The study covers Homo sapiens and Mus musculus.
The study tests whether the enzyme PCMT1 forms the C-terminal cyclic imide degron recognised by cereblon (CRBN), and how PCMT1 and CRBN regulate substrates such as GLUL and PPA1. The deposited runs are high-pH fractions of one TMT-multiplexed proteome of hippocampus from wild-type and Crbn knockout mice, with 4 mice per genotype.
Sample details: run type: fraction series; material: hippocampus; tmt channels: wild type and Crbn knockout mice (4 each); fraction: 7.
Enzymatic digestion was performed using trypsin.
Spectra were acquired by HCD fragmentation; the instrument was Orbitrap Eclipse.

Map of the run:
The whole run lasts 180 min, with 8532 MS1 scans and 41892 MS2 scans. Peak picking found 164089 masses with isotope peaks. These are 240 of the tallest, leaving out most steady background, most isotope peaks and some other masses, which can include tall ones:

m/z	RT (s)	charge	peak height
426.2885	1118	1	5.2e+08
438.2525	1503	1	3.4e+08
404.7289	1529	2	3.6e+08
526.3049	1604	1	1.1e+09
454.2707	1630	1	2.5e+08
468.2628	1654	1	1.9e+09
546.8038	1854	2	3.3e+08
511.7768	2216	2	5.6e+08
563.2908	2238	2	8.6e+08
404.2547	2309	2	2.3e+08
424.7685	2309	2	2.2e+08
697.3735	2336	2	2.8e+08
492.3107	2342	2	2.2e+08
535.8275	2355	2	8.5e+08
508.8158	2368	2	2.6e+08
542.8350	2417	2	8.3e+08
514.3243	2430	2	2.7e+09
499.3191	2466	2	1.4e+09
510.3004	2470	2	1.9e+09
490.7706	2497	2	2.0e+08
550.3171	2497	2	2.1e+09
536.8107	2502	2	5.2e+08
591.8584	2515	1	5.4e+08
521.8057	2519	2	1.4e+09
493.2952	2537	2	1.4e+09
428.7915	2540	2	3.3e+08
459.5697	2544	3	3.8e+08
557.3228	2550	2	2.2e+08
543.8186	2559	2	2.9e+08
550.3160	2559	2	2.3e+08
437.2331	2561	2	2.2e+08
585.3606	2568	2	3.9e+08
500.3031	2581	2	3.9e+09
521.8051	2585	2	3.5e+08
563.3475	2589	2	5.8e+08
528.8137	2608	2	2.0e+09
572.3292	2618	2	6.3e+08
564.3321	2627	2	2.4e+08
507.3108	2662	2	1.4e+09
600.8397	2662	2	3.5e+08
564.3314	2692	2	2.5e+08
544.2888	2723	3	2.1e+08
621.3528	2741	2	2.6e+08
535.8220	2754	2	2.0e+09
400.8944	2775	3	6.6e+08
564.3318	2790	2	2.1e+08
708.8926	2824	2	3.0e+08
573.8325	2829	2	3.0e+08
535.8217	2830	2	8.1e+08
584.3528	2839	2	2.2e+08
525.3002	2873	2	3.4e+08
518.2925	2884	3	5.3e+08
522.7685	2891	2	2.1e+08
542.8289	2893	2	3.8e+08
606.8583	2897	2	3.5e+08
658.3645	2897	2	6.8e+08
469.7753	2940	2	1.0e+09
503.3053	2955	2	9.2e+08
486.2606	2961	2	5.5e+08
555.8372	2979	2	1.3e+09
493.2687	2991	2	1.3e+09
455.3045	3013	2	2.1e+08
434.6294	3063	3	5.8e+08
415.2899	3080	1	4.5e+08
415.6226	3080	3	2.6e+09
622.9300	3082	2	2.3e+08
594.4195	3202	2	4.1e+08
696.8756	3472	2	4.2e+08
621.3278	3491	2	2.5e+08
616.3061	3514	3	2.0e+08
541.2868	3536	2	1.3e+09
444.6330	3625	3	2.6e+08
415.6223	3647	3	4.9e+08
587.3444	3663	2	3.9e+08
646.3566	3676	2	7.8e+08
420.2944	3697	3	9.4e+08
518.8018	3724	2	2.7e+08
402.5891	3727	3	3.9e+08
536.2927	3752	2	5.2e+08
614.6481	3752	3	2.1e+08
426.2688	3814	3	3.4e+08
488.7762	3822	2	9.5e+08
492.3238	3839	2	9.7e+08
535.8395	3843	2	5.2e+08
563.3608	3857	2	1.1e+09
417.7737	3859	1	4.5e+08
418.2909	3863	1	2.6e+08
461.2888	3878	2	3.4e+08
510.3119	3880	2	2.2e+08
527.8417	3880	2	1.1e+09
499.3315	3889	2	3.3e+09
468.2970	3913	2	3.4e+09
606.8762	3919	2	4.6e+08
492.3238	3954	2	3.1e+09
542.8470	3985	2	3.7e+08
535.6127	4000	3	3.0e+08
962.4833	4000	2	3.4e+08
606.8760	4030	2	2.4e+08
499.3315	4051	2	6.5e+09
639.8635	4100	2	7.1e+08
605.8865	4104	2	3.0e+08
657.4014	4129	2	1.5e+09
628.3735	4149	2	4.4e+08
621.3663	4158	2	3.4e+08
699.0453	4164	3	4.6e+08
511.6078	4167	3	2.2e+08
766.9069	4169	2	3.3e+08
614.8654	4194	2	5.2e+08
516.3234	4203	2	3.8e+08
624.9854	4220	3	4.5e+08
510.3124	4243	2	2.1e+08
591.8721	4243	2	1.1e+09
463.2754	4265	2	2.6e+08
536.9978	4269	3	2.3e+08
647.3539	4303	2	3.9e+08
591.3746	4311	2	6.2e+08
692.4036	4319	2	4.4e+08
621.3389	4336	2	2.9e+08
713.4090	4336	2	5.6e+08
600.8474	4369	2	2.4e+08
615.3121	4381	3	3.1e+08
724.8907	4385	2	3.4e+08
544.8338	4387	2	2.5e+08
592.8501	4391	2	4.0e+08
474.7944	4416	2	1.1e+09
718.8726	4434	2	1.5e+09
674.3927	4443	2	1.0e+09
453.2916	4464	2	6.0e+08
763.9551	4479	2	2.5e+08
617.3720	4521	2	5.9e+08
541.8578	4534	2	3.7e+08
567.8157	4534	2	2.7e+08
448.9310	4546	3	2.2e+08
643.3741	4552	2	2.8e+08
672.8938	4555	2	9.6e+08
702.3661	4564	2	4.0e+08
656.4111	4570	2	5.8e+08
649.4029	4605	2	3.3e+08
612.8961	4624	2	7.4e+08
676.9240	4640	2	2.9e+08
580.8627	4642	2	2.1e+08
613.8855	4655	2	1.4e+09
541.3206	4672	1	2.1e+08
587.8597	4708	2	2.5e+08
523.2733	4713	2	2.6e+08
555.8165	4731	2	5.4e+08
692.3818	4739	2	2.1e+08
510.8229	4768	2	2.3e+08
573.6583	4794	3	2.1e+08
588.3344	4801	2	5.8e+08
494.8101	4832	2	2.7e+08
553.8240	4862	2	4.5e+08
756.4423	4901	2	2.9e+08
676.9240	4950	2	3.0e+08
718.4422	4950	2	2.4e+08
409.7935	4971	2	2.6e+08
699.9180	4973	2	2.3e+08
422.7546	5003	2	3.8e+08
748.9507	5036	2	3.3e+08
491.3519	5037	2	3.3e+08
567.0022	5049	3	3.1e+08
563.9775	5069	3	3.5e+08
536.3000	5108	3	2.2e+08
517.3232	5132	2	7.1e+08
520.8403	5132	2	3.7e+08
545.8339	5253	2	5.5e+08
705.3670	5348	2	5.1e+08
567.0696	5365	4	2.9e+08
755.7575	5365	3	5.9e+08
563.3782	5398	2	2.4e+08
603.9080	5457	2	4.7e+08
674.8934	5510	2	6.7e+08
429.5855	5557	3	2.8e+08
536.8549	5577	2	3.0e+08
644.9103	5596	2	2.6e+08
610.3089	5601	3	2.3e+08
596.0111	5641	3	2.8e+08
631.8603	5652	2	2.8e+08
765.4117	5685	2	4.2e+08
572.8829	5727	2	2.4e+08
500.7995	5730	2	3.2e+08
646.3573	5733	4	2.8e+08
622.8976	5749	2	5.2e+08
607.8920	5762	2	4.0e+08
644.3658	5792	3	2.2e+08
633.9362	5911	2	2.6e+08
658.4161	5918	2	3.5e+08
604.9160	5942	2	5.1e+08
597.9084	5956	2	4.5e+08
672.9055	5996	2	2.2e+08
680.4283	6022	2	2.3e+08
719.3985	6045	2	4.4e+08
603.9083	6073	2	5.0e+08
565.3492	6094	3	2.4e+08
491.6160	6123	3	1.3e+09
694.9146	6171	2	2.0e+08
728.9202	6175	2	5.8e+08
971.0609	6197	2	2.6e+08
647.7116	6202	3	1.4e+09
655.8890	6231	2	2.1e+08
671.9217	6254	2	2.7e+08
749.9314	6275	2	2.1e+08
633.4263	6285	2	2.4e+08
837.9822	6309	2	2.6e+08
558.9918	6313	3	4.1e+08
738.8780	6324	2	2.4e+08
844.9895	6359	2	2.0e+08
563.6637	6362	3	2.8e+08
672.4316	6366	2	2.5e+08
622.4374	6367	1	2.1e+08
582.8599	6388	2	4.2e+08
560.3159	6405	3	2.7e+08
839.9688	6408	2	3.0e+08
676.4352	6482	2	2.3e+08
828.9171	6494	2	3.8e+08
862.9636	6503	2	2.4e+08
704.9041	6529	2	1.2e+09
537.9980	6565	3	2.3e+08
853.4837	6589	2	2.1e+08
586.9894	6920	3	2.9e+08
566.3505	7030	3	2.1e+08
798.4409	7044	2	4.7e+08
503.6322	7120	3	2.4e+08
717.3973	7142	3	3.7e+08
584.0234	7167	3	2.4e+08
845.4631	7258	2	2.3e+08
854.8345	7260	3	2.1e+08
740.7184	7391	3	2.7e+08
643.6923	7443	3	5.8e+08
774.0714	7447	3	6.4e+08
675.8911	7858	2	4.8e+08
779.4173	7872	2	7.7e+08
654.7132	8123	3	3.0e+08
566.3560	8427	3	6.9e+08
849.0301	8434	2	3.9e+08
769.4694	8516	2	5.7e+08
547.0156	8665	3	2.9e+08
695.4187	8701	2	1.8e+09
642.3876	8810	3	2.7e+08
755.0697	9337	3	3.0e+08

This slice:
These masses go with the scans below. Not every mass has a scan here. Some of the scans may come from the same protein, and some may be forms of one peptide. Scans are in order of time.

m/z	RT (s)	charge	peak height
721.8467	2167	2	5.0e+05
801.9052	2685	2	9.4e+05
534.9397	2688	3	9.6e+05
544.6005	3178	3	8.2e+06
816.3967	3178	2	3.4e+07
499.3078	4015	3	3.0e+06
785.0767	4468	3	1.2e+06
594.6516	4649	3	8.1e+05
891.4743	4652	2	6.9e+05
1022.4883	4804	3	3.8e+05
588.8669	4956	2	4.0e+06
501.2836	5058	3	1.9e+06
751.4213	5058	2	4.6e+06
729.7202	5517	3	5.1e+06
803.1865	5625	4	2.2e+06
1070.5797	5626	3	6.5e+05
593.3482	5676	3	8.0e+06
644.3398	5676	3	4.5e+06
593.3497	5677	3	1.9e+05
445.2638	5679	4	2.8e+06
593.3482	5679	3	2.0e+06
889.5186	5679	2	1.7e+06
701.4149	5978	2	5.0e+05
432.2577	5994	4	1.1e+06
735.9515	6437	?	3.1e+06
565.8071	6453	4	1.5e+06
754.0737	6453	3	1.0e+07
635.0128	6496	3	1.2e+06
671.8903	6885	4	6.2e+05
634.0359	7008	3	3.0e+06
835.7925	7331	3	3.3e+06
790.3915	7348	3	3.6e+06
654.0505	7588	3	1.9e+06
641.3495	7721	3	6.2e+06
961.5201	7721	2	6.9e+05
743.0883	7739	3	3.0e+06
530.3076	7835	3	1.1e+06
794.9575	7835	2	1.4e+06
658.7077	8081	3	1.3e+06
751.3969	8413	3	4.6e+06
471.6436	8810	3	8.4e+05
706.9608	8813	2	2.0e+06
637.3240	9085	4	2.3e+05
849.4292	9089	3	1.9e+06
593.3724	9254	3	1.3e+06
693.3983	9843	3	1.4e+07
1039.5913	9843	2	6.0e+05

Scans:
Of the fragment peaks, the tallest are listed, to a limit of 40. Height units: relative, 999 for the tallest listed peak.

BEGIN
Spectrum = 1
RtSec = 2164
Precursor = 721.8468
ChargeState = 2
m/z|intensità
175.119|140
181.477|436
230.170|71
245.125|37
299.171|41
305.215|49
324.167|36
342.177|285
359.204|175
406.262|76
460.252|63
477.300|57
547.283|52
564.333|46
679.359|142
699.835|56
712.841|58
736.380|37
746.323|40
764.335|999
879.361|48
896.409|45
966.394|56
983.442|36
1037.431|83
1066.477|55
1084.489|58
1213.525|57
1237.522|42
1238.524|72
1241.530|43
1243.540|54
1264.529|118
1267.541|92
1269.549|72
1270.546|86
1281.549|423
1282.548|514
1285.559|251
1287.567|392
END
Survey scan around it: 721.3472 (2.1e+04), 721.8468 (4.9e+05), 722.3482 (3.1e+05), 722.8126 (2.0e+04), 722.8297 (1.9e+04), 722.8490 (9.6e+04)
Fragment matches: y1 175.119; y2-17 245.125; tag ion 305.215; y3-17 342.177; y3 359.204; b1 406.262; y4 460.252; b2 477.300; y5 547.283; b3 564.333; b4 679.359; parent-18^2 712.841; b5 736.380; y7-18 746.323; y7 764.335; y8 879.361; b6 896.409; y9 966.394; b7 983.442; y10 1037.431; b8-18 1066.477; b8 1084.489
Peptide: (tmtpro)-TASDGC(cam)STPSR
Match probability: 99%
Source protein: TP53-binding protein 1 (Tp53bp1, P70399)

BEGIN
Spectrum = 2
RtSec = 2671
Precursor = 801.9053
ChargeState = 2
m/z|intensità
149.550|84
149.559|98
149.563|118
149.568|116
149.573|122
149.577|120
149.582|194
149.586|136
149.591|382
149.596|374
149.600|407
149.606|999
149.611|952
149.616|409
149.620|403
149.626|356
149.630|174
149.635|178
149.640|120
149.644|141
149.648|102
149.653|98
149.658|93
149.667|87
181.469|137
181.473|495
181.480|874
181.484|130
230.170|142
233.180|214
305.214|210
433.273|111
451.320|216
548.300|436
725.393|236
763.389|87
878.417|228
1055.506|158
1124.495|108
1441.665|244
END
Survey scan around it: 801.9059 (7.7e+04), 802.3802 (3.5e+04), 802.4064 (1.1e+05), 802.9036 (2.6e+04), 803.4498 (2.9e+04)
Fragment matches: tag ion 305.214; b1 433.273; y1 451.320; b2 548.300; y3 725.393; b4 763.389; b5 878.417; y6 1055.506
Peptide: (tmtpro)-QDSQDNC(cam)K(tmtpro)
Match probability: 90%
Source protein: Raftlin-2 (Rftn2, Q8CHX7)

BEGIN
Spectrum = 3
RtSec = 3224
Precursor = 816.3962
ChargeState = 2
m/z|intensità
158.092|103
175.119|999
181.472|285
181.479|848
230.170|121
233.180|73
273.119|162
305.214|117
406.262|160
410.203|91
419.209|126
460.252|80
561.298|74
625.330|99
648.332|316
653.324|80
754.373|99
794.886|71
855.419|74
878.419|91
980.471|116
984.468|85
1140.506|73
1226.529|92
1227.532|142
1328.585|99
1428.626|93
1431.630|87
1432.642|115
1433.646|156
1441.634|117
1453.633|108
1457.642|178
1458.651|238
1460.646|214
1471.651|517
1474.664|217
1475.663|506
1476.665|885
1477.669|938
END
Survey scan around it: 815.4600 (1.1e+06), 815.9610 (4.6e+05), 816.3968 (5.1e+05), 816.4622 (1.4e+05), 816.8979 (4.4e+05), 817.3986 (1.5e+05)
Fragment matches: y1-17 158.092; y1 175.119; y2-17 273.119; tag ion 305.214; b1 406.262; y4 460.252; y5 561.298; a3 625.330; y6 648.332; b3 653.324; b4 754.373; b5 855.419; y8 878.419; b6 984.468; y11 1226.529
Peptide: (tmtpro)-TSC(cam)TTESTGLDR
Match probability: 99%
Source protein: Reticulon-3 (Rtn3, Q9ES97)

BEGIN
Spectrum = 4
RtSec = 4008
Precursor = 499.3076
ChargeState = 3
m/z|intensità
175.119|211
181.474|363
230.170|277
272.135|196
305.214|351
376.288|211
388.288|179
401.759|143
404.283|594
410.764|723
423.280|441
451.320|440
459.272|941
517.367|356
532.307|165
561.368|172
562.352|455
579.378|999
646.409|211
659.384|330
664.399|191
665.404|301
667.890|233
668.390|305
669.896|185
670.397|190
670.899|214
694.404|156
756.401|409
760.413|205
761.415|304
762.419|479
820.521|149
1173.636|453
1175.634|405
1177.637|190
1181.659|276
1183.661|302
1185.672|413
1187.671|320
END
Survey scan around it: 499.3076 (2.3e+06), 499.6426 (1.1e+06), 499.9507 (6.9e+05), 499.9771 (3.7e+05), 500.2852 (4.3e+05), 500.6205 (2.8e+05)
Fragment matches: tag ion 305.214; a1 376.288; b4^2 401.759; b1 404.283; y1 451.320; b5^2 459.272; b2 517.367; y2-18 561.368; y2-17 562.352; y2 579.378; b3 646.409; y3 694.404
Peptide: (tmtpro)-VLERDQK(tmtpro)
Match probability: 99%
Source protein: Vesicle-associated membrane protein 1 (Vamp1, Q62442) (or a close relative)

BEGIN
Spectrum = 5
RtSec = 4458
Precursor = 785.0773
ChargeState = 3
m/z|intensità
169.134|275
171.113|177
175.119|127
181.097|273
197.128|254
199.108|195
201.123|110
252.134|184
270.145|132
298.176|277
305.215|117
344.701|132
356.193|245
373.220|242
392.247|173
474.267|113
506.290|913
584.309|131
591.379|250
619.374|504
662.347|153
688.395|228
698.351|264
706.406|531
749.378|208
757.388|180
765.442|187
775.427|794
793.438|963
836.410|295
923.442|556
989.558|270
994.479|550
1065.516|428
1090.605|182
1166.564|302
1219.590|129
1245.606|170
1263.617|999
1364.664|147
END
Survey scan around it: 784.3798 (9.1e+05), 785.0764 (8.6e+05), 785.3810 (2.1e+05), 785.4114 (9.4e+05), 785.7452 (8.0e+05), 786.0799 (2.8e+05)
Fragment matches: int PV-28 169.134; int TP-28 171.113; y1 175.119; int TP-18 181.097; int PV 197.128; int TP 199.108; int IS 201.123; int PTA-18 252.134; int PTA 270.145; int PVT 298.176; tag ion 305.215; y3-17 356.193; y3 373.220; b1 392.247; y4 474.267; b2 506.290; a3 591.379; b3 619.374; y6 662.347; b4-18 688.395; b4 706.406; y7 749.378; a5 765.442; b5-18 775.427; b5 793.438; y8 836.410; y9 923.442; b7 989.558; y10 994.479; y11 1065.516; b8 1090.605; y12 1166.564; y13-18 1245.606; y13 1263.617; y14 1364.664
Peptide: (tmtpro)-SNISSPVTPTAASSSSTTPTR
Match probability: 99%
Source protein: TP53-binding protein 1 (Tp53bp1, P70399)

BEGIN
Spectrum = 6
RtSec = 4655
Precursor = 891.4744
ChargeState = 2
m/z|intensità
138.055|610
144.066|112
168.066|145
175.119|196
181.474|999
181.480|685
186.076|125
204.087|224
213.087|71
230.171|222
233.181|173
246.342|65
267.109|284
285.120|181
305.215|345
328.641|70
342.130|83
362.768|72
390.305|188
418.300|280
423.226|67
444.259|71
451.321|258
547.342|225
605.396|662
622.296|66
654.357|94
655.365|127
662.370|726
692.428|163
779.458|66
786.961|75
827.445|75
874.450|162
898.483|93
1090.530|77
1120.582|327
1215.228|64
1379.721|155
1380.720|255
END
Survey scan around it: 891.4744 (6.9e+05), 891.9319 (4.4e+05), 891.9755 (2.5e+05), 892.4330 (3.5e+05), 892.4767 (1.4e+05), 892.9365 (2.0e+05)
Fragment matches: tag ion 305.215; int EDP 342.130; a1 390.305; b1 418.300; y1 451.321; b2 547.342; y3 605.396; b3 662.370; y4 692.428; y5 779.458; b5 874.450; b7 1090.530; y8 1120.582
Peptide: (tmtpro)-LEDPDESSPGK(tmtpro)
Match probability: 99%
Source protein: Raftlin-2 (Rftn2, Q8CHX7)

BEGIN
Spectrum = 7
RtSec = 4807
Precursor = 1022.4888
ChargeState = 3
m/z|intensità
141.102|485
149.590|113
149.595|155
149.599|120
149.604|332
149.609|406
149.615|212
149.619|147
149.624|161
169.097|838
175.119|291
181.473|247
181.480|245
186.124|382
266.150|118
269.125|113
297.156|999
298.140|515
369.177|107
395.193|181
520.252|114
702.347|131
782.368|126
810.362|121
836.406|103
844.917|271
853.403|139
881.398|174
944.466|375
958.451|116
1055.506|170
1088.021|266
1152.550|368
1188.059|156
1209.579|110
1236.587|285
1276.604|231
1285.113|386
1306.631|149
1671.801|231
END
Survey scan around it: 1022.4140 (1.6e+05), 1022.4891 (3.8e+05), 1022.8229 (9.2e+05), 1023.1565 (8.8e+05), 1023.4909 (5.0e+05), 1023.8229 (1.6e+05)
Fragment matches: int AP-28 141.102; int AP 169.097; y1 175.119; int PPA 266.150; int PGGG 269.125; int PAQ 297.156; b3 298.140; b4 369.177; int PPAE 395.193; y13-17^2 702.347; y17-17^2 836.406; y17^2 844.917; y20^2 944.466; y8-17 958.451; y9-17 1055.506; y23^2 1088.021; y24^2 1152.550; y25^2 1188.059; y11-17 1209.579; y26^2 1236.587; y27-17^2 1276.604; y27^2 1285.113; y12-17 1306.631; y17-17 1671.801
Peptide: (ac)-SAPAQPPAEGTEGAAPGGGPPGPPPNMTSNRR
Match probability: 90%
Source protein: Vesicle-associated membrane protein 1 (Vamp1, Q62442)

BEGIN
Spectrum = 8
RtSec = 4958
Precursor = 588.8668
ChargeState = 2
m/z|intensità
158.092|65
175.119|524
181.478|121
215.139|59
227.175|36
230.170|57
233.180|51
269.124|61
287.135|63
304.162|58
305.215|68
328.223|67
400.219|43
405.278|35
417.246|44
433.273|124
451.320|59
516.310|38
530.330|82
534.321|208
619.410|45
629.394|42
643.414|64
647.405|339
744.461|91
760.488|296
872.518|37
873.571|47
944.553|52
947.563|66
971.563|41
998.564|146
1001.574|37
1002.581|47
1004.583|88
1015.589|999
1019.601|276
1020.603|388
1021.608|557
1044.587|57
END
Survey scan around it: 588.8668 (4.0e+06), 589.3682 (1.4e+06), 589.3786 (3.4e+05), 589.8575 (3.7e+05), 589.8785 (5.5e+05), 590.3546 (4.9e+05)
Fragment matches: y1-17 158.092; y1 175.119; y2-17 287.135; y2 304.162; tag ion 305.215; int TLL 328.223; y3-17 400.219; a1 405.278; y3 417.246; b1 433.273; b2-18 516.310; y4 530.330; b2 534.321; a3 619.410; b3-18 629.394; y5 643.414; b3 647.405; y6 744.461; b4 760.488; b5 873.571
Peptide: (tmtpro)-QTLLIER
Match probability: 85%
Close rivals: (tmtpro)-QTLILER (confidence 15%)
The I/L forms fit the peaks equally well.
Source protein: Acidic fibroblast growth factor intracellular-binding protein (Fibp, Q9JI19) (or a close relative)

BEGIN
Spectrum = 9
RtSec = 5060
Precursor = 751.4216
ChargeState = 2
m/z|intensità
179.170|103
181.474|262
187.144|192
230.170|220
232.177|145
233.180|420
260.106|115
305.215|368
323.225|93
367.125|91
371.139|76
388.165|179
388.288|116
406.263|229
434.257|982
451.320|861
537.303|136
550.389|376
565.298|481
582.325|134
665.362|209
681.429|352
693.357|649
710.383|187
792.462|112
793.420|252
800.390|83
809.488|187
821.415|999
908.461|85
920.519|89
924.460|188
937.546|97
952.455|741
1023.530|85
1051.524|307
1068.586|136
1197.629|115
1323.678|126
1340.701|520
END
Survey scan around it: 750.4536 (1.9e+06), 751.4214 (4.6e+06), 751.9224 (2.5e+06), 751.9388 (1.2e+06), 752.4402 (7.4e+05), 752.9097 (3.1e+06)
Fragment matches: int MQ 260.106; tag ion 305.215; int MQQ 388.165; a1 406.263; b1 434.257; y1 451.320; a2 537.303; y2 550.389; b2 565.298; a3 665.362; y3 681.429; b3 693.357; y4-17 792.462; a4 793.420; y4 809.488; b4 821.415; y5-17 920.519; a5 924.460; y5 937.546; b5 952.455; a6 1023.530; b6 1051.524; y6 1068.586
Peptide: (tmtpro)-EMQQMVK(tmtpro)
Match probability: 99%
Source protein: 1-phosphatidylinositol 4,5-bisphosphate phosphodiesterase (Plcb4, Q91UZ1)

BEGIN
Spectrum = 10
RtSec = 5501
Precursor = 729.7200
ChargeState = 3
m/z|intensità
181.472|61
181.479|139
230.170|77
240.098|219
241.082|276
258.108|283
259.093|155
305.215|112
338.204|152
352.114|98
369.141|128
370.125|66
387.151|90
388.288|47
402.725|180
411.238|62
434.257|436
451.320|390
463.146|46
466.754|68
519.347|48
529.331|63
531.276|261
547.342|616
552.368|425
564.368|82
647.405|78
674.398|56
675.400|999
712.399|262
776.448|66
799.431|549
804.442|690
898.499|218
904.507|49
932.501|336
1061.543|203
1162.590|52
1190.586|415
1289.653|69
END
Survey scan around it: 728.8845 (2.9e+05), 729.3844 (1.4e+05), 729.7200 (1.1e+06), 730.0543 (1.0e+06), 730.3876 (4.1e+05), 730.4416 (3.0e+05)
Fragment matches: int QE-18 240.098; int EE-18 241.082; int QE 258.108; int EE 259.093; tag ion 305.215; int EQE-18 369.141; int EQE 387.151; b1 434.257; y1 451.320; a2 519.347; b2-18 529.331; b2 547.342; y2 552.368; a3 647.405; b3 675.400; y3 712.399; a4 776.448; y4 799.431; b4 804.442; y5 898.499; a5 904.507; b5 932.501; b6 1061.543; a7 1162.590; b7 1190.586; b8 1289.653
Peptide: (tmtpro)-ELQEQEEVVSC(cam)TK(tmtpro)
Match probability: 99%
Source protein: Early endosome antigen 1 (Eea1, Q8BL66)

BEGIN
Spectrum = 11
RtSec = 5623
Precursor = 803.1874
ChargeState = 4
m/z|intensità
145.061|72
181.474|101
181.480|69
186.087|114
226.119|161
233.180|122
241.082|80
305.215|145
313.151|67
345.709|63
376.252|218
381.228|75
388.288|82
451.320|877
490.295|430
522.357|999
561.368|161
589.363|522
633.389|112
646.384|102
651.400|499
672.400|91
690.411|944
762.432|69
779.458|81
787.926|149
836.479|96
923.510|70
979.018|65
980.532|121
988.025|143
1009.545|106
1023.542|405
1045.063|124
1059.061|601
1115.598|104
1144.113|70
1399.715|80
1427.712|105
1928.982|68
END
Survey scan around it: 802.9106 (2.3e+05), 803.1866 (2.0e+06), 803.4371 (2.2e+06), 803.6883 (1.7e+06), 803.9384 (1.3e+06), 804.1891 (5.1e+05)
Fragment matches: int GS 145.061; int GQ 186.087; int PQ 226.119; tag ion 305.215; int PQS 313.151; b1 376.252; y4-18^2 381.228; y1 451.320; b2 490.295; y2 522.357; a3 561.368; b3 589.363; y3-18 633.389; y3 651.400; b4-18 672.400; b4 690.411; y4-17 762.432; y4 779.458; b12^2 787.926; y5 836.479; y6 923.510; b16-18^2 979.018; y7 980.532; b16^2 988.025; b17^2 1023.542; b18^2 1059.061; b19^2 1115.598; b20^2 1144.113
Peptide: (tmtpro)-ANVTPQSSSELRPTTTAALGSGQEAK(tmtpro)
Match probability: 99%
Source protein: 1-phosphatidylinositol 4,5-bisphosphate phosphodiesterase (Plcb4, Q91UZ1)

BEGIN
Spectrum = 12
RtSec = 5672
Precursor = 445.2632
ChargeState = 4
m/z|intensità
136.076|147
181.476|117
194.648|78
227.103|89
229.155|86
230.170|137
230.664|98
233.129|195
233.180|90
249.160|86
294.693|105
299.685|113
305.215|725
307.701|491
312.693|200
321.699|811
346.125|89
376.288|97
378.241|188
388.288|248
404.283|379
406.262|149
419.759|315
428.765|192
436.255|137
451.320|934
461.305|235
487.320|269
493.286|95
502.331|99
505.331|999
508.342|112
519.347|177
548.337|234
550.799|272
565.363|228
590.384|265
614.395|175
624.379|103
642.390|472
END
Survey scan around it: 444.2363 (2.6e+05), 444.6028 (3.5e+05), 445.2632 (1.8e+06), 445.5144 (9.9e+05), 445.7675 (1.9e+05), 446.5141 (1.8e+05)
Fragment matches: tag ion 305.215; b3-18^2 312.693; b3^2 321.699; int TED 346.125; a1 376.288; b4^2 378.241; b1 404.283; b5-18^2 419.759; b5^2 428.765; y1 451.320; b2-18 487.320; b6^2 493.286; b2 505.331; y2-17 548.337; b7^2 550.799; y2 565.363; a3 614.395; b3-18 624.379; b3 642.390
Peptide: (tmtpro)-VTHLTEDLNK(tmtpro)
Match probability: 99%
Source protein: Early endosome antigen 1 (Eea1, Q8BL66)

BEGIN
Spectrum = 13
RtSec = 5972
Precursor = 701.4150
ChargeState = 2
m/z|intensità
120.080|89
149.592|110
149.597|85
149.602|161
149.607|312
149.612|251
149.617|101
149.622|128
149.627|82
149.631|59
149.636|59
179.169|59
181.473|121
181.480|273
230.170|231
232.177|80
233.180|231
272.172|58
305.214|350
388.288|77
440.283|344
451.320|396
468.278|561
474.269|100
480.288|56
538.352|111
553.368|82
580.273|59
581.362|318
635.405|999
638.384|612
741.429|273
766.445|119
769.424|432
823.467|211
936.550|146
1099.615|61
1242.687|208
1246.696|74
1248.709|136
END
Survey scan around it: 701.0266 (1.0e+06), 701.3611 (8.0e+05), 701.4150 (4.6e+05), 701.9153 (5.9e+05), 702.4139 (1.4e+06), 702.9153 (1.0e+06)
Fragment matches: none
Peptide: not identified

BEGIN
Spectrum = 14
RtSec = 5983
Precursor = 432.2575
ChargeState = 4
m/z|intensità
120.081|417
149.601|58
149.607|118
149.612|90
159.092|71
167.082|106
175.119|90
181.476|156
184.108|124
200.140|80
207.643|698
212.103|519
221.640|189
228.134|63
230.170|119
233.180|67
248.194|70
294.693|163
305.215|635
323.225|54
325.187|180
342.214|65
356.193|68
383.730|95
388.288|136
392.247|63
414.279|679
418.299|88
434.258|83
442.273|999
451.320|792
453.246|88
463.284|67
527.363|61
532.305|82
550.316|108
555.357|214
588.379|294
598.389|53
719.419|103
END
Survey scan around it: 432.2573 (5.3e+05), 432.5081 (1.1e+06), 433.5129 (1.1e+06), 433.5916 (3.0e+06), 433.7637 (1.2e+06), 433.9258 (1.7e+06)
Fragment matches: int PN-28 184.108; int NL-28 200.140; int PN 212.103; b1^2 221.640; int NL 228.134; y2^2 294.693; tag ion 305.215; int LPN 325.187; int NLQ 356.193; b4^2 383.730; a1 414.279; b1 442.273; y1 451.320; int PNLQ 453.246; a2 527.363; b2 555.357; y2 588.379; y3 719.419
Peptide: (tmtpro)-HLPNLQMHK(tmtpro)
Match probability: 99%
Source protein: TP53-binding protein 1 (Tp53bp1, P70399)

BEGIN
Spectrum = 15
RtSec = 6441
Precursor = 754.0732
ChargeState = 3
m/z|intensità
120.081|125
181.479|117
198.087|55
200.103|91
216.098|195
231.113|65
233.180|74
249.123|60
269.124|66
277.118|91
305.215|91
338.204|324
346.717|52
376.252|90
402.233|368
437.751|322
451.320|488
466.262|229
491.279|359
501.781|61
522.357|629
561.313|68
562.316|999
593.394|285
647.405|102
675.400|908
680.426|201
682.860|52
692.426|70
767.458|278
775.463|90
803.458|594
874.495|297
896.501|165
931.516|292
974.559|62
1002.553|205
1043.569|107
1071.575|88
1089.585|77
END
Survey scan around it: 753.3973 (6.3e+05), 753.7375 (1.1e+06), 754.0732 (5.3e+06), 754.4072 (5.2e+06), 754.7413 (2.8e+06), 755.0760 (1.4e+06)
Fragment matches: F immonium 120.081; int SQ-18 198.087; int QA 200.103; int SQ 216.098; int FE-28 249.123; int FE 277.118; tag ion 305.215; b1 376.252; y1 451.320; b2 491.279; y2 522.357; b3 562.316; y3 593.394; a4 647.405; b4 675.400; y4 680.426; y5 767.458; a5 775.463; b5 803.458; b6 874.495; y6 896.501; b7 931.516; a8 974.559; b8 1002.553; y7 1043.569; b9-18 1071.575; b9 1089.585
Peptide: (tmtpro)-ADALQAGASQFESSAAK(tmtpro)
Match probability: 99%
Source protein: Vesicle-associated membrane protein 1 (Vamp1, Q62442)

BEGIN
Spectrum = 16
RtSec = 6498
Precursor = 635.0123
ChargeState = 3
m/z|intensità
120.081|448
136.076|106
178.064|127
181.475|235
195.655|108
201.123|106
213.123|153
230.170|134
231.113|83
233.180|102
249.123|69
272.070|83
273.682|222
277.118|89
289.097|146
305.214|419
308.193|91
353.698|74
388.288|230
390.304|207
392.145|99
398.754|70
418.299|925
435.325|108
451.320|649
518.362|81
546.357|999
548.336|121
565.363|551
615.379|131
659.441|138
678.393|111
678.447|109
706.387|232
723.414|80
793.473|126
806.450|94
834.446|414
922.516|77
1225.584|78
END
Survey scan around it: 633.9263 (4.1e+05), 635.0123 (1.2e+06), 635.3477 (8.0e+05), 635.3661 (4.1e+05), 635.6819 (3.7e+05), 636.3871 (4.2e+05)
Fragment matches: F immonium 120.081; int FE-28 249.123; int FE 277.118; int QC(cam) 289.097; tag ion 305.214; a1 390.304; int FED 392.145; b1 418.299; y1 451.320; a2 518.362; b2 546.357; y2-17 548.336; y2 565.363; a3 678.393; y3 678.447; b3 706.387; y4 793.473; a4 806.450; b4 834.446; y5 922.516; b7 1225.584
Peptide: (tmtpro)-IQC(cam)QFEDLNK(tmtpro)
Match probability: 99%
Source protein: Guanine nucleotide-binding protein G(i) subunit alpha-1 (Gnai1, B2RSH2)

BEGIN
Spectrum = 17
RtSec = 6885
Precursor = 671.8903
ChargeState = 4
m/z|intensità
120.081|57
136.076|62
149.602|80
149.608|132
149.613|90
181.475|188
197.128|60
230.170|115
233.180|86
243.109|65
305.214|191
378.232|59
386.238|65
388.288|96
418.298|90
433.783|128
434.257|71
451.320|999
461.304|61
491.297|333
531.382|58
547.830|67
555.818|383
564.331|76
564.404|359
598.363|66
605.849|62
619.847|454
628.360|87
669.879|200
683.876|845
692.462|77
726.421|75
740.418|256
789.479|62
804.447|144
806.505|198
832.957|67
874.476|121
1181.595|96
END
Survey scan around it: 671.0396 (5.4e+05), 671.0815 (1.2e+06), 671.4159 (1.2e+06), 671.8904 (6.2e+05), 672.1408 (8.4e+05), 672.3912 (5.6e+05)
Fragment matches: int NQ 243.109; tag ion 305.214; b2^2 433.783; b1 434.257; y1 451.320; b3^2 491.297; b4^2 555.818; y2 564.404; b5^2 619.847; b6^2 683.876; y3 692.462; b7^2 740.418; y4-17 789.479; b8^2 804.447; y4 806.505; b9^2 832.957; b10-18^2 874.476
Peptide: (tmtpro)-EK(tmtpro)DEQQLQGTINQLK(tmtpro)
Match probability: 99%
Source protein: Early endosome antigen 1 (Eea1, Q8BL66)

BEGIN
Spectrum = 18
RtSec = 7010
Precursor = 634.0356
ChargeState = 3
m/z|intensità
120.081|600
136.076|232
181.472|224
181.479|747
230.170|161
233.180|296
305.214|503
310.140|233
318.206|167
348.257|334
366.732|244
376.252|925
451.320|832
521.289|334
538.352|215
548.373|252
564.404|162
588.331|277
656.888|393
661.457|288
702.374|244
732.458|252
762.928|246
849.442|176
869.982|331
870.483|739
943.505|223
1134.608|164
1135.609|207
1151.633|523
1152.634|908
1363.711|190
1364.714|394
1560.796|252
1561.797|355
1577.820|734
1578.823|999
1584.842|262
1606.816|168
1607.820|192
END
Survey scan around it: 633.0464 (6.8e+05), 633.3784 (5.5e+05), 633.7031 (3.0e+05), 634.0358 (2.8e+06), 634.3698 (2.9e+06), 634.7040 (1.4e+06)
Fragment matches: F immonium 120.081; tag ion 305.214; a1 348.257; b1 376.252; y1 451.320; y2 564.404; b3 588.331; y9^2 656.888; y3 661.457; b5 702.374; y11^2 762.928; b6 849.442; b8-18 1134.608; b8-18+i 1135.609
Peptide: (tmtpro)-APN(deam)GGFFRSPIK(tmtpro)
Match probability: 98%
Source protein: Glutamate receptor ionotropic, delta-2 (Grid2, Q61625)

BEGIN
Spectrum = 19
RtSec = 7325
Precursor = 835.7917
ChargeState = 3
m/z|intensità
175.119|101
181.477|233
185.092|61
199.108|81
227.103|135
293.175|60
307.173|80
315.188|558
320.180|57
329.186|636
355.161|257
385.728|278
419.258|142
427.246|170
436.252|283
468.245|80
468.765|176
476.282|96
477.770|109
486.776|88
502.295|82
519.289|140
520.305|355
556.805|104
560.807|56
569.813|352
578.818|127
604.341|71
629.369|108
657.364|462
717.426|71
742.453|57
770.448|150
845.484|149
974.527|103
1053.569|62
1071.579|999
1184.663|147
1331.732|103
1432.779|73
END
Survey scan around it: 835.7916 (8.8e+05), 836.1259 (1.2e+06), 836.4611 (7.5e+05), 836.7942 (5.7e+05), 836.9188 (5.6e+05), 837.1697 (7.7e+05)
Fragment matches: y1 175.119; int PE-28 199.108; int PE 227.103; b3-18^2 320.180; b3^2 329.186; int PEQ 355.161; b4^2 385.728; b1 419.258; b5-18^2 427.246; b5^2 436.252; int IPEQ 468.245; y4 476.282; b6-18^2 477.770; b6^2 486.776; b2-18 502.295; b2 520.305; b8-18^2 578.818; y5 604.341; a3 629.369; b3 657.364; y6 717.426; a4 742.453; b4 770.448; y7 845.484; y8 974.527; y9-18 1053.569; y9 1071.579; y10 1184.663; y11 1331.732; y12 1432.779
Peptide: (tmtpro)-NTHITTTTFIPEQIQTLSR
Match probability: 99%
Source protein: Glutamate receptor ionotropic, delta-2 (Grid2, Q61625)

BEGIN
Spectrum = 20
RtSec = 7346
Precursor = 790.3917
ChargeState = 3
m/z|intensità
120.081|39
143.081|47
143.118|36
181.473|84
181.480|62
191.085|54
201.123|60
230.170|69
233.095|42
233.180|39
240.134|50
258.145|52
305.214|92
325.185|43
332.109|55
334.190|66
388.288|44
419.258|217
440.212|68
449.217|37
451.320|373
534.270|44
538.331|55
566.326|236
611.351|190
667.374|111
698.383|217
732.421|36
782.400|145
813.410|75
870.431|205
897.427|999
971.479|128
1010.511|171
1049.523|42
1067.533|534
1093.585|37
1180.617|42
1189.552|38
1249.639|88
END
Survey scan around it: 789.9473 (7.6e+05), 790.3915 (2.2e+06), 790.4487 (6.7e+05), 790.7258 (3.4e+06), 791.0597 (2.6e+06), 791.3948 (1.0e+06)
Fragment matches: F immonium 120.081; int LS 201.123; int MT 233.095; int GLS-18 240.134; int GLS 258.145; tag ion 305.214; int TDD 332.109; b1 419.258; y1 451.320; a2 538.331; b2 566.326; y2 611.351; b3 667.374; y3 698.383; b4 782.400; y4 813.410; y5 870.431; b5 897.427; y6 971.479; b6 1010.511; b7-18 1049.523; b7 1067.533; b8 1180.617; y8 1189.552; b9-18 1249.639
Peptide: (tmtpro)-NFTDDLGLSMTGDSC(cam)K(tmtpro)
Match probability: 99%
Source protein: TP53-binding protein 1 (Tp53bp1, P70399)

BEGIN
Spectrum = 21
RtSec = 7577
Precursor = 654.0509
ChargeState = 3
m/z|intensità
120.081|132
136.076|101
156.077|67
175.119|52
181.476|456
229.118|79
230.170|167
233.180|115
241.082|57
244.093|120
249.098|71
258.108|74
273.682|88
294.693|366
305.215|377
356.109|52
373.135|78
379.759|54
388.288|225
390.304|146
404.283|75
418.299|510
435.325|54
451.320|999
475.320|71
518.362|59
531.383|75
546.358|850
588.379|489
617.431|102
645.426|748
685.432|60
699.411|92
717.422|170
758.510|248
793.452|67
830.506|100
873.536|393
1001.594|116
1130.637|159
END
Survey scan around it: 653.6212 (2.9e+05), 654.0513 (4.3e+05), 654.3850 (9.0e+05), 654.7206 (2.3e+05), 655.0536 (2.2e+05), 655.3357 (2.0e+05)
Fragment matches: int LD 229.118; int DQ 244.093; int QE 258.108; y2^2 294.693; tag ion 305.215; int DQE 373.135; a1 390.304; b1 418.299; y1 451.320; a2 518.362; b2 546.358; y2 588.379; a3 617.431; b3 645.426; y3-18 699.411; y3 717.422; b4 758.510; y4 830.506; b5 873.536; b6 1001.594; b7 1130.637
Peptide: (tmtpro)-LQVLDQELEHK(tmtpro)
Match probability: 99%
Source protein: TP53-binding protein 1 (Tp53bp1, P70399)

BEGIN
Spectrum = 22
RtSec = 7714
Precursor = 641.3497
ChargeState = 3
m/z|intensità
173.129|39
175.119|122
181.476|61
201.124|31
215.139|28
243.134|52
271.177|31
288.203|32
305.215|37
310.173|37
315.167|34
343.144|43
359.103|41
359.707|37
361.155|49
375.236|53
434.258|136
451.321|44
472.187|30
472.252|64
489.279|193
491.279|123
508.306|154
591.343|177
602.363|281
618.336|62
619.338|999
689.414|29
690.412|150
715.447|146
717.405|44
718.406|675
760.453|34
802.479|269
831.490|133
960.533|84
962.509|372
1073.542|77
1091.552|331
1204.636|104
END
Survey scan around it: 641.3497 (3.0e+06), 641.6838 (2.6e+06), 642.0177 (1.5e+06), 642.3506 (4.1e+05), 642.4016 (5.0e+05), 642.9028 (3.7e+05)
Fragment matches: int SL-28 173.129; y1 175.119; int SL 201.124; int LE-28 215.139; int LE 243.134; y2-17 271.177; y2 288.203; tag ion 305.215; int INS 315.167; int C(cam)SL-18 343.144; int C(cam)SL 361.155; y3 375.236; b1 434.258; y4-17 472.252; y4 489.279; b2 491.279; a3 591.343; y5 602.363; b3 619.338; a4 690.412; y6 715.447; b4 718.406; y7 802.479; b5 831.490; b6 960.533; y8 962.509; y9-18 1073.542; y9 1091.552; y10 1204.636
Peptide: (tmtpro)-EGQVLEC(cam)SLINSIR
Match probability: 99%
Source protein: 1-phosphatidylinositol 4,5-bisphosphate phosphodiesterase (Plcb4, Q91UZ1)

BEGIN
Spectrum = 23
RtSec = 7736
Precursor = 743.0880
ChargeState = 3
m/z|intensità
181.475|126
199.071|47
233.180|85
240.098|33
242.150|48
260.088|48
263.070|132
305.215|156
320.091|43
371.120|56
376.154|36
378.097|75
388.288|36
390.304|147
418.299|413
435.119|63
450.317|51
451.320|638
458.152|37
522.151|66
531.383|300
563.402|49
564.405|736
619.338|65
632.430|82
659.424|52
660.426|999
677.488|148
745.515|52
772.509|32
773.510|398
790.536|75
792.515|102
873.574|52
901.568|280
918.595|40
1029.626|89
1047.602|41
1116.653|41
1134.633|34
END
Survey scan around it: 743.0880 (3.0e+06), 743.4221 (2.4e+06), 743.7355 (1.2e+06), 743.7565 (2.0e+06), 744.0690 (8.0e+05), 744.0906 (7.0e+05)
Fragment matches: int LQ 242.150; int SGD 260.088; int DM(ox) 263.070; tag ion 305.215; int GDM(ox) 320.091; int M(ox)DI 376.154; int DM(ox)D 378.097; a1 390.304; b1 418.299; int GDM(ox)D 435.119; y1 451.320; b2 531.383; y2 564.405; a3 632.430; b3 660.426; y3 677.488; a4 745.515; b4 773.510; y4 792.515; a5 873.574; b5 901.568; b6 1029.626; y7-64 1047.602; b7 1116.653; y8-64 1134.633
Peptide: (tmtpro)-ILELQQSGDM(ox)DILK(tmtpro)
Match probability: 99%
Source protein: Glutamate receptor ionotropic, delta-2 (Grid2, Q61625)

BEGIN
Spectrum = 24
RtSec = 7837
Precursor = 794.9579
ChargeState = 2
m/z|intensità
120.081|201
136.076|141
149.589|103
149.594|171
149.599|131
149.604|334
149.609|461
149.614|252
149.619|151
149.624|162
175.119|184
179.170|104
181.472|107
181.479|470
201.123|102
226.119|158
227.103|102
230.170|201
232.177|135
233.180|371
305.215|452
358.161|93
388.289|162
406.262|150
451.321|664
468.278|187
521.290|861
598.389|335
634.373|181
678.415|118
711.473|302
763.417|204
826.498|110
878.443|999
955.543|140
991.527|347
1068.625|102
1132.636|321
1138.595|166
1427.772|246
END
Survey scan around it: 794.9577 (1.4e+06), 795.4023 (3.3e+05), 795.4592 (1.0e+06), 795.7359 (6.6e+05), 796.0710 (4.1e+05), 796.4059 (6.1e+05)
Fragment matches: F immonium 120.081; tag ion 305.215; int DIE 358.161; b1 406.262; y1 451.321; b2 521.290; y2 598.389; b3 634.373; y3 711.473; b4 763.417; y4 826.498; b5 878.443; y5 955.543; b6 991.527; y6 1068.625; b7 1138.595
Peptide: (tmtpro)-TDIEDLFK(tmtpro)
Match probability: 99%
Source protein: 1-phosphatidylinositol 4,5-bisphosphate phosphodiesterase (Plcb4, Q91UZ1)

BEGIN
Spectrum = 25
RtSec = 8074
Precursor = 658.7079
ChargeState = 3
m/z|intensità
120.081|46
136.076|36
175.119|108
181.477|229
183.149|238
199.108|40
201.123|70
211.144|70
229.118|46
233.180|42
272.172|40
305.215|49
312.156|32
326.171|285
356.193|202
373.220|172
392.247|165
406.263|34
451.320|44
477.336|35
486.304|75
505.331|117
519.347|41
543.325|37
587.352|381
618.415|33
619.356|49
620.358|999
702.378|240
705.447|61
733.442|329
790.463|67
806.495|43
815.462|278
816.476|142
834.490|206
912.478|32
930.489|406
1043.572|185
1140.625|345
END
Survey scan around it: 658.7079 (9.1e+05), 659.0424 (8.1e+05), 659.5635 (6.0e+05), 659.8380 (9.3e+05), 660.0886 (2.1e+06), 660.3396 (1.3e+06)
Fragment matches: y1 175.119; int PL-28 183.149; int TP 199.108; int ID-28 201.123; int PL 211.144; int ID 229.118; tag ion 305.215; int PLD 326.171; y3-17 356.193; y3 373.220; b1 392.247; a2 477.336; y4 486.304; b2 505.331; y5 587.352; b3 620.358; y6 702.378; a4 705.447; b4 733.442; a5 806.495; y7 815.462; b5-18 816.476; b5 834.490; y8-18 912.478; y8 930.489; y9 1043.572; y10 1140.625
Peptide: (tmtpro)-SIDLTPLDIDTLPTR
Match probability: 99%
Source protein: Glutamate receptor ionotropic, delta-2 (Grid2, Q61625)

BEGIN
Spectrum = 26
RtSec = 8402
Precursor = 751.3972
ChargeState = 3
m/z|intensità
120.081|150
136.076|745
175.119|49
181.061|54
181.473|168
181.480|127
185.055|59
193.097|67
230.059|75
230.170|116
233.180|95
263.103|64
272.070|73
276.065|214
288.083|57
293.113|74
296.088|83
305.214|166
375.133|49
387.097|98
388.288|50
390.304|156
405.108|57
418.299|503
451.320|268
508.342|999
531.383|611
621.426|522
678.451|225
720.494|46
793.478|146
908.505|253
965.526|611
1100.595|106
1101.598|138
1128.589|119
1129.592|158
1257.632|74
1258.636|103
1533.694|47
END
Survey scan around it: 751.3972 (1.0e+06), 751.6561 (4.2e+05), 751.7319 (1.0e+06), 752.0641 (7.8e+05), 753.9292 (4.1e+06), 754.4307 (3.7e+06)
Fragment matches: F immonium 120.081; Y immonium 136.076; int FD 263.103; int C(cam)D 276.065; int DDG 288.083; int YE 293.113; tag ion 305.214; int C(cam)DV 375.133; int EC(cam)D-18 387.097; a1 390.304; int EC(cam)D 405.108; b1 418.299; y1 451.320; y2 508.342; b2 531.383; y3 621.426; b3 678.451; y4 720.494; b4 793.478; b5 908.505; b6 965.526; a7 1100.595; a7+i 1101.598; b7 1128.589; b7+i 1129.592; b8 1257.632; b8+i 1258.636
Peptide: (tmtpro)-LLFDDGYEC(cam)DVLGK(tmtpro)
Match probability: 99%
Source protein: TP53-binding protein 1 (Tp53bp1, P70399)

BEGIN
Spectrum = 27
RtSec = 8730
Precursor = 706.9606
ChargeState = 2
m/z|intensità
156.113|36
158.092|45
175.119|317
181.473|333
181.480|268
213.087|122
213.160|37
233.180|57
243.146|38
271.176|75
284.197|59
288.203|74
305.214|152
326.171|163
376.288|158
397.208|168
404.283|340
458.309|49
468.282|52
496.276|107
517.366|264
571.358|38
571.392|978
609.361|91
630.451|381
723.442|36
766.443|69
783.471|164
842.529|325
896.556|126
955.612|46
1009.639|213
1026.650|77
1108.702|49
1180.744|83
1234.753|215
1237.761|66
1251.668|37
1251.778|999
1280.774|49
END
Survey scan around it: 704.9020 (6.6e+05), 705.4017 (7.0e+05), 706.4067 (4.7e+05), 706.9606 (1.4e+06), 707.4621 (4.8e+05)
Fragment matches: y1-17 158.092; y1 175.119; int PD 213.087; int VL 213.160; y2-17 271.176; int LAV 284.197; y2 288.203; tag ion 305.214; int LPD 326.171; a1 376.288; int PDLA 397.208; b1 404.283; y4 458.309; int PDLAV 496.276; b2 517.366; y5 571.392; int PDLAVL 609.361; b3 630.451; y7-17 766.443; y7 783.471; b5 842.529; y8 896.556; b6 955.612; y9 1009.639; b7 1026.650
Peptide: (tmtpro)-VILPDLAVLR
Match probability: 99%
Source protein: 1-phosphatidylinositol 4,5-bisphosphate phosphodiesterase (Plcb4, Q91UZ1)

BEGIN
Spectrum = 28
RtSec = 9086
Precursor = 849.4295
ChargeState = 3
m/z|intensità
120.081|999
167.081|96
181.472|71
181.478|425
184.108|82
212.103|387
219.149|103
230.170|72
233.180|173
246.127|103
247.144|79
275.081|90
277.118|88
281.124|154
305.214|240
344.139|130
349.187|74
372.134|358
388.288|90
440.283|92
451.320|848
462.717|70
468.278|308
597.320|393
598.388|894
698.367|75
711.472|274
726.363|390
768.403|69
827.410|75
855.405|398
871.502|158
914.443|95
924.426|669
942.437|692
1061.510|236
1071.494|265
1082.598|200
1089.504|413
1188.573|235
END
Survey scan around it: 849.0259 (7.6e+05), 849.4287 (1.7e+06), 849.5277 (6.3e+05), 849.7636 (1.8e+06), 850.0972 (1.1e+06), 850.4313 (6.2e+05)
Fragment matches: F immonium 120.081; int PN-28 184.108; int PN 212.103; int FV-28 219.149; int FV 247.144; int NC(cam) 275.081; int FE 277.118; tag ion 305.214; int PNC(cam) 372.134; a1 440.283; y1 451.320; b1 468.278; b2 597.320; y2 598.388; a3 698.367; y3 711.472; b3 726.363; a4 827.410; b4 855.405; y4 871.502; a5 914.443; b5-18 924.426; b5 942.437; a6 1061.510; b6-18 1071.494; y6 1082.598; b6 1089.504; b7 1188.573
Peptide: (tmtpro)-YEEESFVFEPNC(cam)LFK(tmtpro)
Match probability: 99%
Source protein: 1-phosphatidylinositol 4,5-bisphosphate phosphodiesterase (Plcb4, Q91UZ1)

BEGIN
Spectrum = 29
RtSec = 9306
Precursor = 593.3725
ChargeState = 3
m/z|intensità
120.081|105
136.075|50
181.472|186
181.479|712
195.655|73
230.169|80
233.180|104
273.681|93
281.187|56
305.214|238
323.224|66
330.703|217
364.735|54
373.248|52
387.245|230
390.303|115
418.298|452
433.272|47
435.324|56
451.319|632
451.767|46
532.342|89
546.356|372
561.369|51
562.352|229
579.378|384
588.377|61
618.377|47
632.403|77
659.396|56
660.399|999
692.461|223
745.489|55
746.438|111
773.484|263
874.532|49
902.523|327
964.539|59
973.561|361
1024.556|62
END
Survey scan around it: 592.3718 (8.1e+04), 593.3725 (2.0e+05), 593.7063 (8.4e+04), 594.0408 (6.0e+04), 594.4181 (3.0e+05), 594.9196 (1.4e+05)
Fragment matches: tag ion 305.214; a1 390.303; b1 418.298; y1 451.319; b2 546.356; y2-18 561.369; y2-17 562.352; y2 579.378; a3 632.403; b3 660.399; y3 692.461; a4 745.489; b4 773.484; a5 874.532; b5 902.523; b6 973.561
Peptide: (tmtpro)-IQNLEALLQK(tmtpro)
Match probability: 99%
Source protein: Early endosome antigen 1 (Eea1, Q8BL66)

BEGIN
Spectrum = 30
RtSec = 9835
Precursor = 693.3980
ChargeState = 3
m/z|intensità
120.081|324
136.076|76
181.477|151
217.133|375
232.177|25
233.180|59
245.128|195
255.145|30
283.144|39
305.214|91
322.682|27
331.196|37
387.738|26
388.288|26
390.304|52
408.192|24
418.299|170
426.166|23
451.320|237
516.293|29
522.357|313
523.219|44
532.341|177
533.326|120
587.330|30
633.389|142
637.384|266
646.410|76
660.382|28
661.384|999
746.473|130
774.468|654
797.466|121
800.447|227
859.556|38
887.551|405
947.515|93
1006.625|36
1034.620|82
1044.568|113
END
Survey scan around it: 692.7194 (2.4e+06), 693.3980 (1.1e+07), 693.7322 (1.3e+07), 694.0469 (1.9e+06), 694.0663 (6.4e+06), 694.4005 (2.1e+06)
Fragment matches: F immonium 120.081; Y immonium 136.076; int FP-28 217.133; int FP 245.128; tag ion 305.214; a1 390.304; int PFY 408.192; b1 418.299; int FYD 426.166; y1 451.320; y2 522.357; int PFYD 523.219; b2 532.341; a3 633.389; y3 637.384; b3 661.384; a4 746.473; b4 774.468; y4 800.447; a5 859.556; b5 887.551; y5 947.515; a6 1006.625; b6 1034.620; y6 1044.568
Peptide: (tmtpro)-LNEILFPFYDAK(tmtpro)
Match probability: 99%
Source protein: 1-phosphatidylinositol 4,5-bisphosphate phosphodiesterase (Plcb4, Q91UZ1)
Probably mixed in: (tmtpro)-IDIPSFDWPIAPFPR (3+), giving y4 516.293; b2 533.326; y5 587.330; b3 646.410; y7 797.466

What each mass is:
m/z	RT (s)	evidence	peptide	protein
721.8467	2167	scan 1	(tmtpro)-TASDGC(cam)STPSR	Tp53bp1
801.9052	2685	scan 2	(tmtpro)-QDSQDNC(cam)K(tmtpro)	Rftn2
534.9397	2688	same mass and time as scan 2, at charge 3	(tmtpro)-QDSQDNC(cam)K(tmtpro)	Rftn2
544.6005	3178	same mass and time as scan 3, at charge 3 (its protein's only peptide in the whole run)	(tmtpro)-TSC(cam)TTESTGLDR	Rtn3 (rests on one peptide)
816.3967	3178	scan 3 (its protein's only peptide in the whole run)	(tmtpro)-TSC(cam)TTESTGLDR	Rtn3 (rests on one peptide)
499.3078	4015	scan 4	(tmtpro)-VLERDQK(tmtpro)	Vamp1 (or a close relative)
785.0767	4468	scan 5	(tmtpro)-SNISSPVTPTAASSSSTTPTR	Tp53bp1
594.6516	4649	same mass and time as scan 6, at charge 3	(tmtpro)-LEDPDESSPGK(tmtpro)	Rftn2
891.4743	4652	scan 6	(tmtpro)-LEDPDESSPGK(tmtpro)	Rftn2
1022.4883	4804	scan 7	(ac)-SAPAQPPAEGTEGAAPGGGPPGPPPNMTSNRR	Vamp1
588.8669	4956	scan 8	(tmtpro)-QTLLIER	Fibp (or a close relative)
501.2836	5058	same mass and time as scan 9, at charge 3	(tmtpro)-EMQQMVK(tmtpro)	Plcb4
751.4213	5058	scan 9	(tmtpro)-EMQQMVK(tmtpro)	Plcb4
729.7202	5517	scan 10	(tmtpro)-ELQEQEEVVSC(cam)TK(tmtpro)	Eea1
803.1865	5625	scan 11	(tmtpro)-ANVTPQSSSELRPTTTAALGSGQEAK(tmtpro)	Plcb4
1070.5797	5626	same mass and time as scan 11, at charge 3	(tmtpro)-ANVTPQSSSELRPTTTAALGSGQEAK(tmtpro)	Plcb4
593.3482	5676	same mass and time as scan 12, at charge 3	(tmtpro)-VTHLTEDLNK(tmtpro)	Eea1
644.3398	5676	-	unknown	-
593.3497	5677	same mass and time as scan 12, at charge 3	(tmtpro)-VTHLTEDLNK(tmtpro)	Eea1
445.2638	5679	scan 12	(tmtpro)-VTHLTEDLNK(tmtpro)	Eea1
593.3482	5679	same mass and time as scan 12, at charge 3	(tmtpro)-VTHLTEDLNK(tmtpro)	Eea1
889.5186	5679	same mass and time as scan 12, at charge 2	(tmtpro)-VTHLTEDLNK(tmtpro)	Eea1
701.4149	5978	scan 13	unknown	-
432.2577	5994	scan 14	(tmtpro)-HLPNLQMHK(tmtpro)	Tp53bp1
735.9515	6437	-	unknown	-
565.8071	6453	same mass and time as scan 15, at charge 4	(tmtpro)-ADALQAGASQFESSAAK(tmtpro)	Vamp1
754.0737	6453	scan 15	(tmtpro)-ADALQAGASQFESSAAK(tmtpro)	Vamp1
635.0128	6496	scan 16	(tmtpro)-IQC(cam)QFEDLNK(tmtpro)	Gnai1
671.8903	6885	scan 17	(tmtpro)-EK(tmtpro)DEQQLQGTINQLK(tmtpro)	Eea1
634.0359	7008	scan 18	(tmtpro)-APN(deam)GGFFRSPIK(tmtpro)	Grid2
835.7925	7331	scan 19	(tmtpro)-NTHITTTTFIPEQIQTLSR	Grid2
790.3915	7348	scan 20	(tmtpro)-NFTDDLGLSMTGDSC(cam)K(tmtpro)	Tp53bp1
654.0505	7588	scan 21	(tmtpro)-LQVLDQELEHK(tmtpro)	Tp53bp1
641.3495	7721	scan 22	(tmtpro)-EGQVLEC(cam)SLINSIR	Plcb4
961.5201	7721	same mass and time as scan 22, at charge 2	(tmtpro)-EGQVLEC(cam)SLINSIR	Plcb4
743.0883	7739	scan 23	(tmtpro)-ILELQQSGDM(ox)DILK(tmtpro)	Grid2
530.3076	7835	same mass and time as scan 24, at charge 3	(tmtpro)-TDIEDLFK(tmtpro)	Plcb4
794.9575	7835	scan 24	(tmtpro)-TDIEDLFK(tmtpro)	Plcb4
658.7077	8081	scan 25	(tmtpro)-SIDLTPLDIDTLPTR	Grid2
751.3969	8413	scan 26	(tmtpro)-LLFDDGYEC(cam)DVLGK(tmtpro)	Tp53bp1
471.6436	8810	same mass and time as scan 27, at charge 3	(tmtpro)-VILPDLAVLR	Plcb4
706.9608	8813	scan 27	(tmtpro)-VILPDLAVLR	Plcb4
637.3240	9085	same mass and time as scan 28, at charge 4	(tmtpro)-YEEESFVFEPNC(cam)LFK(tmtpro)	Plcb4
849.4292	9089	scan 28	(tmtpro)-YEEESFVFEPNC(cam)LFK(tmtpro)	Plcb4
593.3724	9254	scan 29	(tmtpro)-IQNLEALLQK(tmtpro)	Eea1
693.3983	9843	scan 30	(tmtpro)-LNEILFPFYDAK(tmtpro)	Plcb4
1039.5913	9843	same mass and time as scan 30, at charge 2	(tmtpro)-LNEILFPFYDAK(tmtpro)	Plcb4

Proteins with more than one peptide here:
- Scans 1, 5, 14, 20, 21 and 26: 6 peptides of TP53-binding protein 1 (Tp53bp1, P70399). These scans cover residues 51-59, 316-326, 499-514, 723-733, 1514-1527 and 1628-1648 of its 1969 residues.
- Scans 2 and 6: 2 peptides of Raftlin-2 (Rftn2, Q8CHX7). These scans cover residues 8-18 and 187-194 of its 500 residues.
- Scans 4, 7 and 15: 3 peptides of Vesicle-associated membrane protein 1 (Vamp1, Q62442). These scans cover residues 2-33, 55-61 and 69-85 of its 118 residues. 1 of the peptides could also come from a close relative.
- Scans 9, 11, 22, 24, 27, 28 and 30: 7 peptides of 1-phosphatidylinositol 4,5-bisphosphate phosphodiesterase (Plcb4, Q91UZ1). These scans cover residues 26-40, 56-69, 220-227, 255-266, 762-771, 883-908 and 1156-1162 of its 1175 residues.
- Scans 10, 12, 17 and 29: 4 peptides of Early endosome antigen 1 (Eea1, Q8BL66). These scans cover residues 193-202, 525-534, 773-785 and 951-965 of its 1411 residues.
- Scans 18, 19, 23 and 25: 4 peptides of Glutamate receptor ionotropic, delta-2 (Grid2, Q61625). These scans cover residues 788-801, 899-913, 924-942 and 969-980 of its 1007 residues.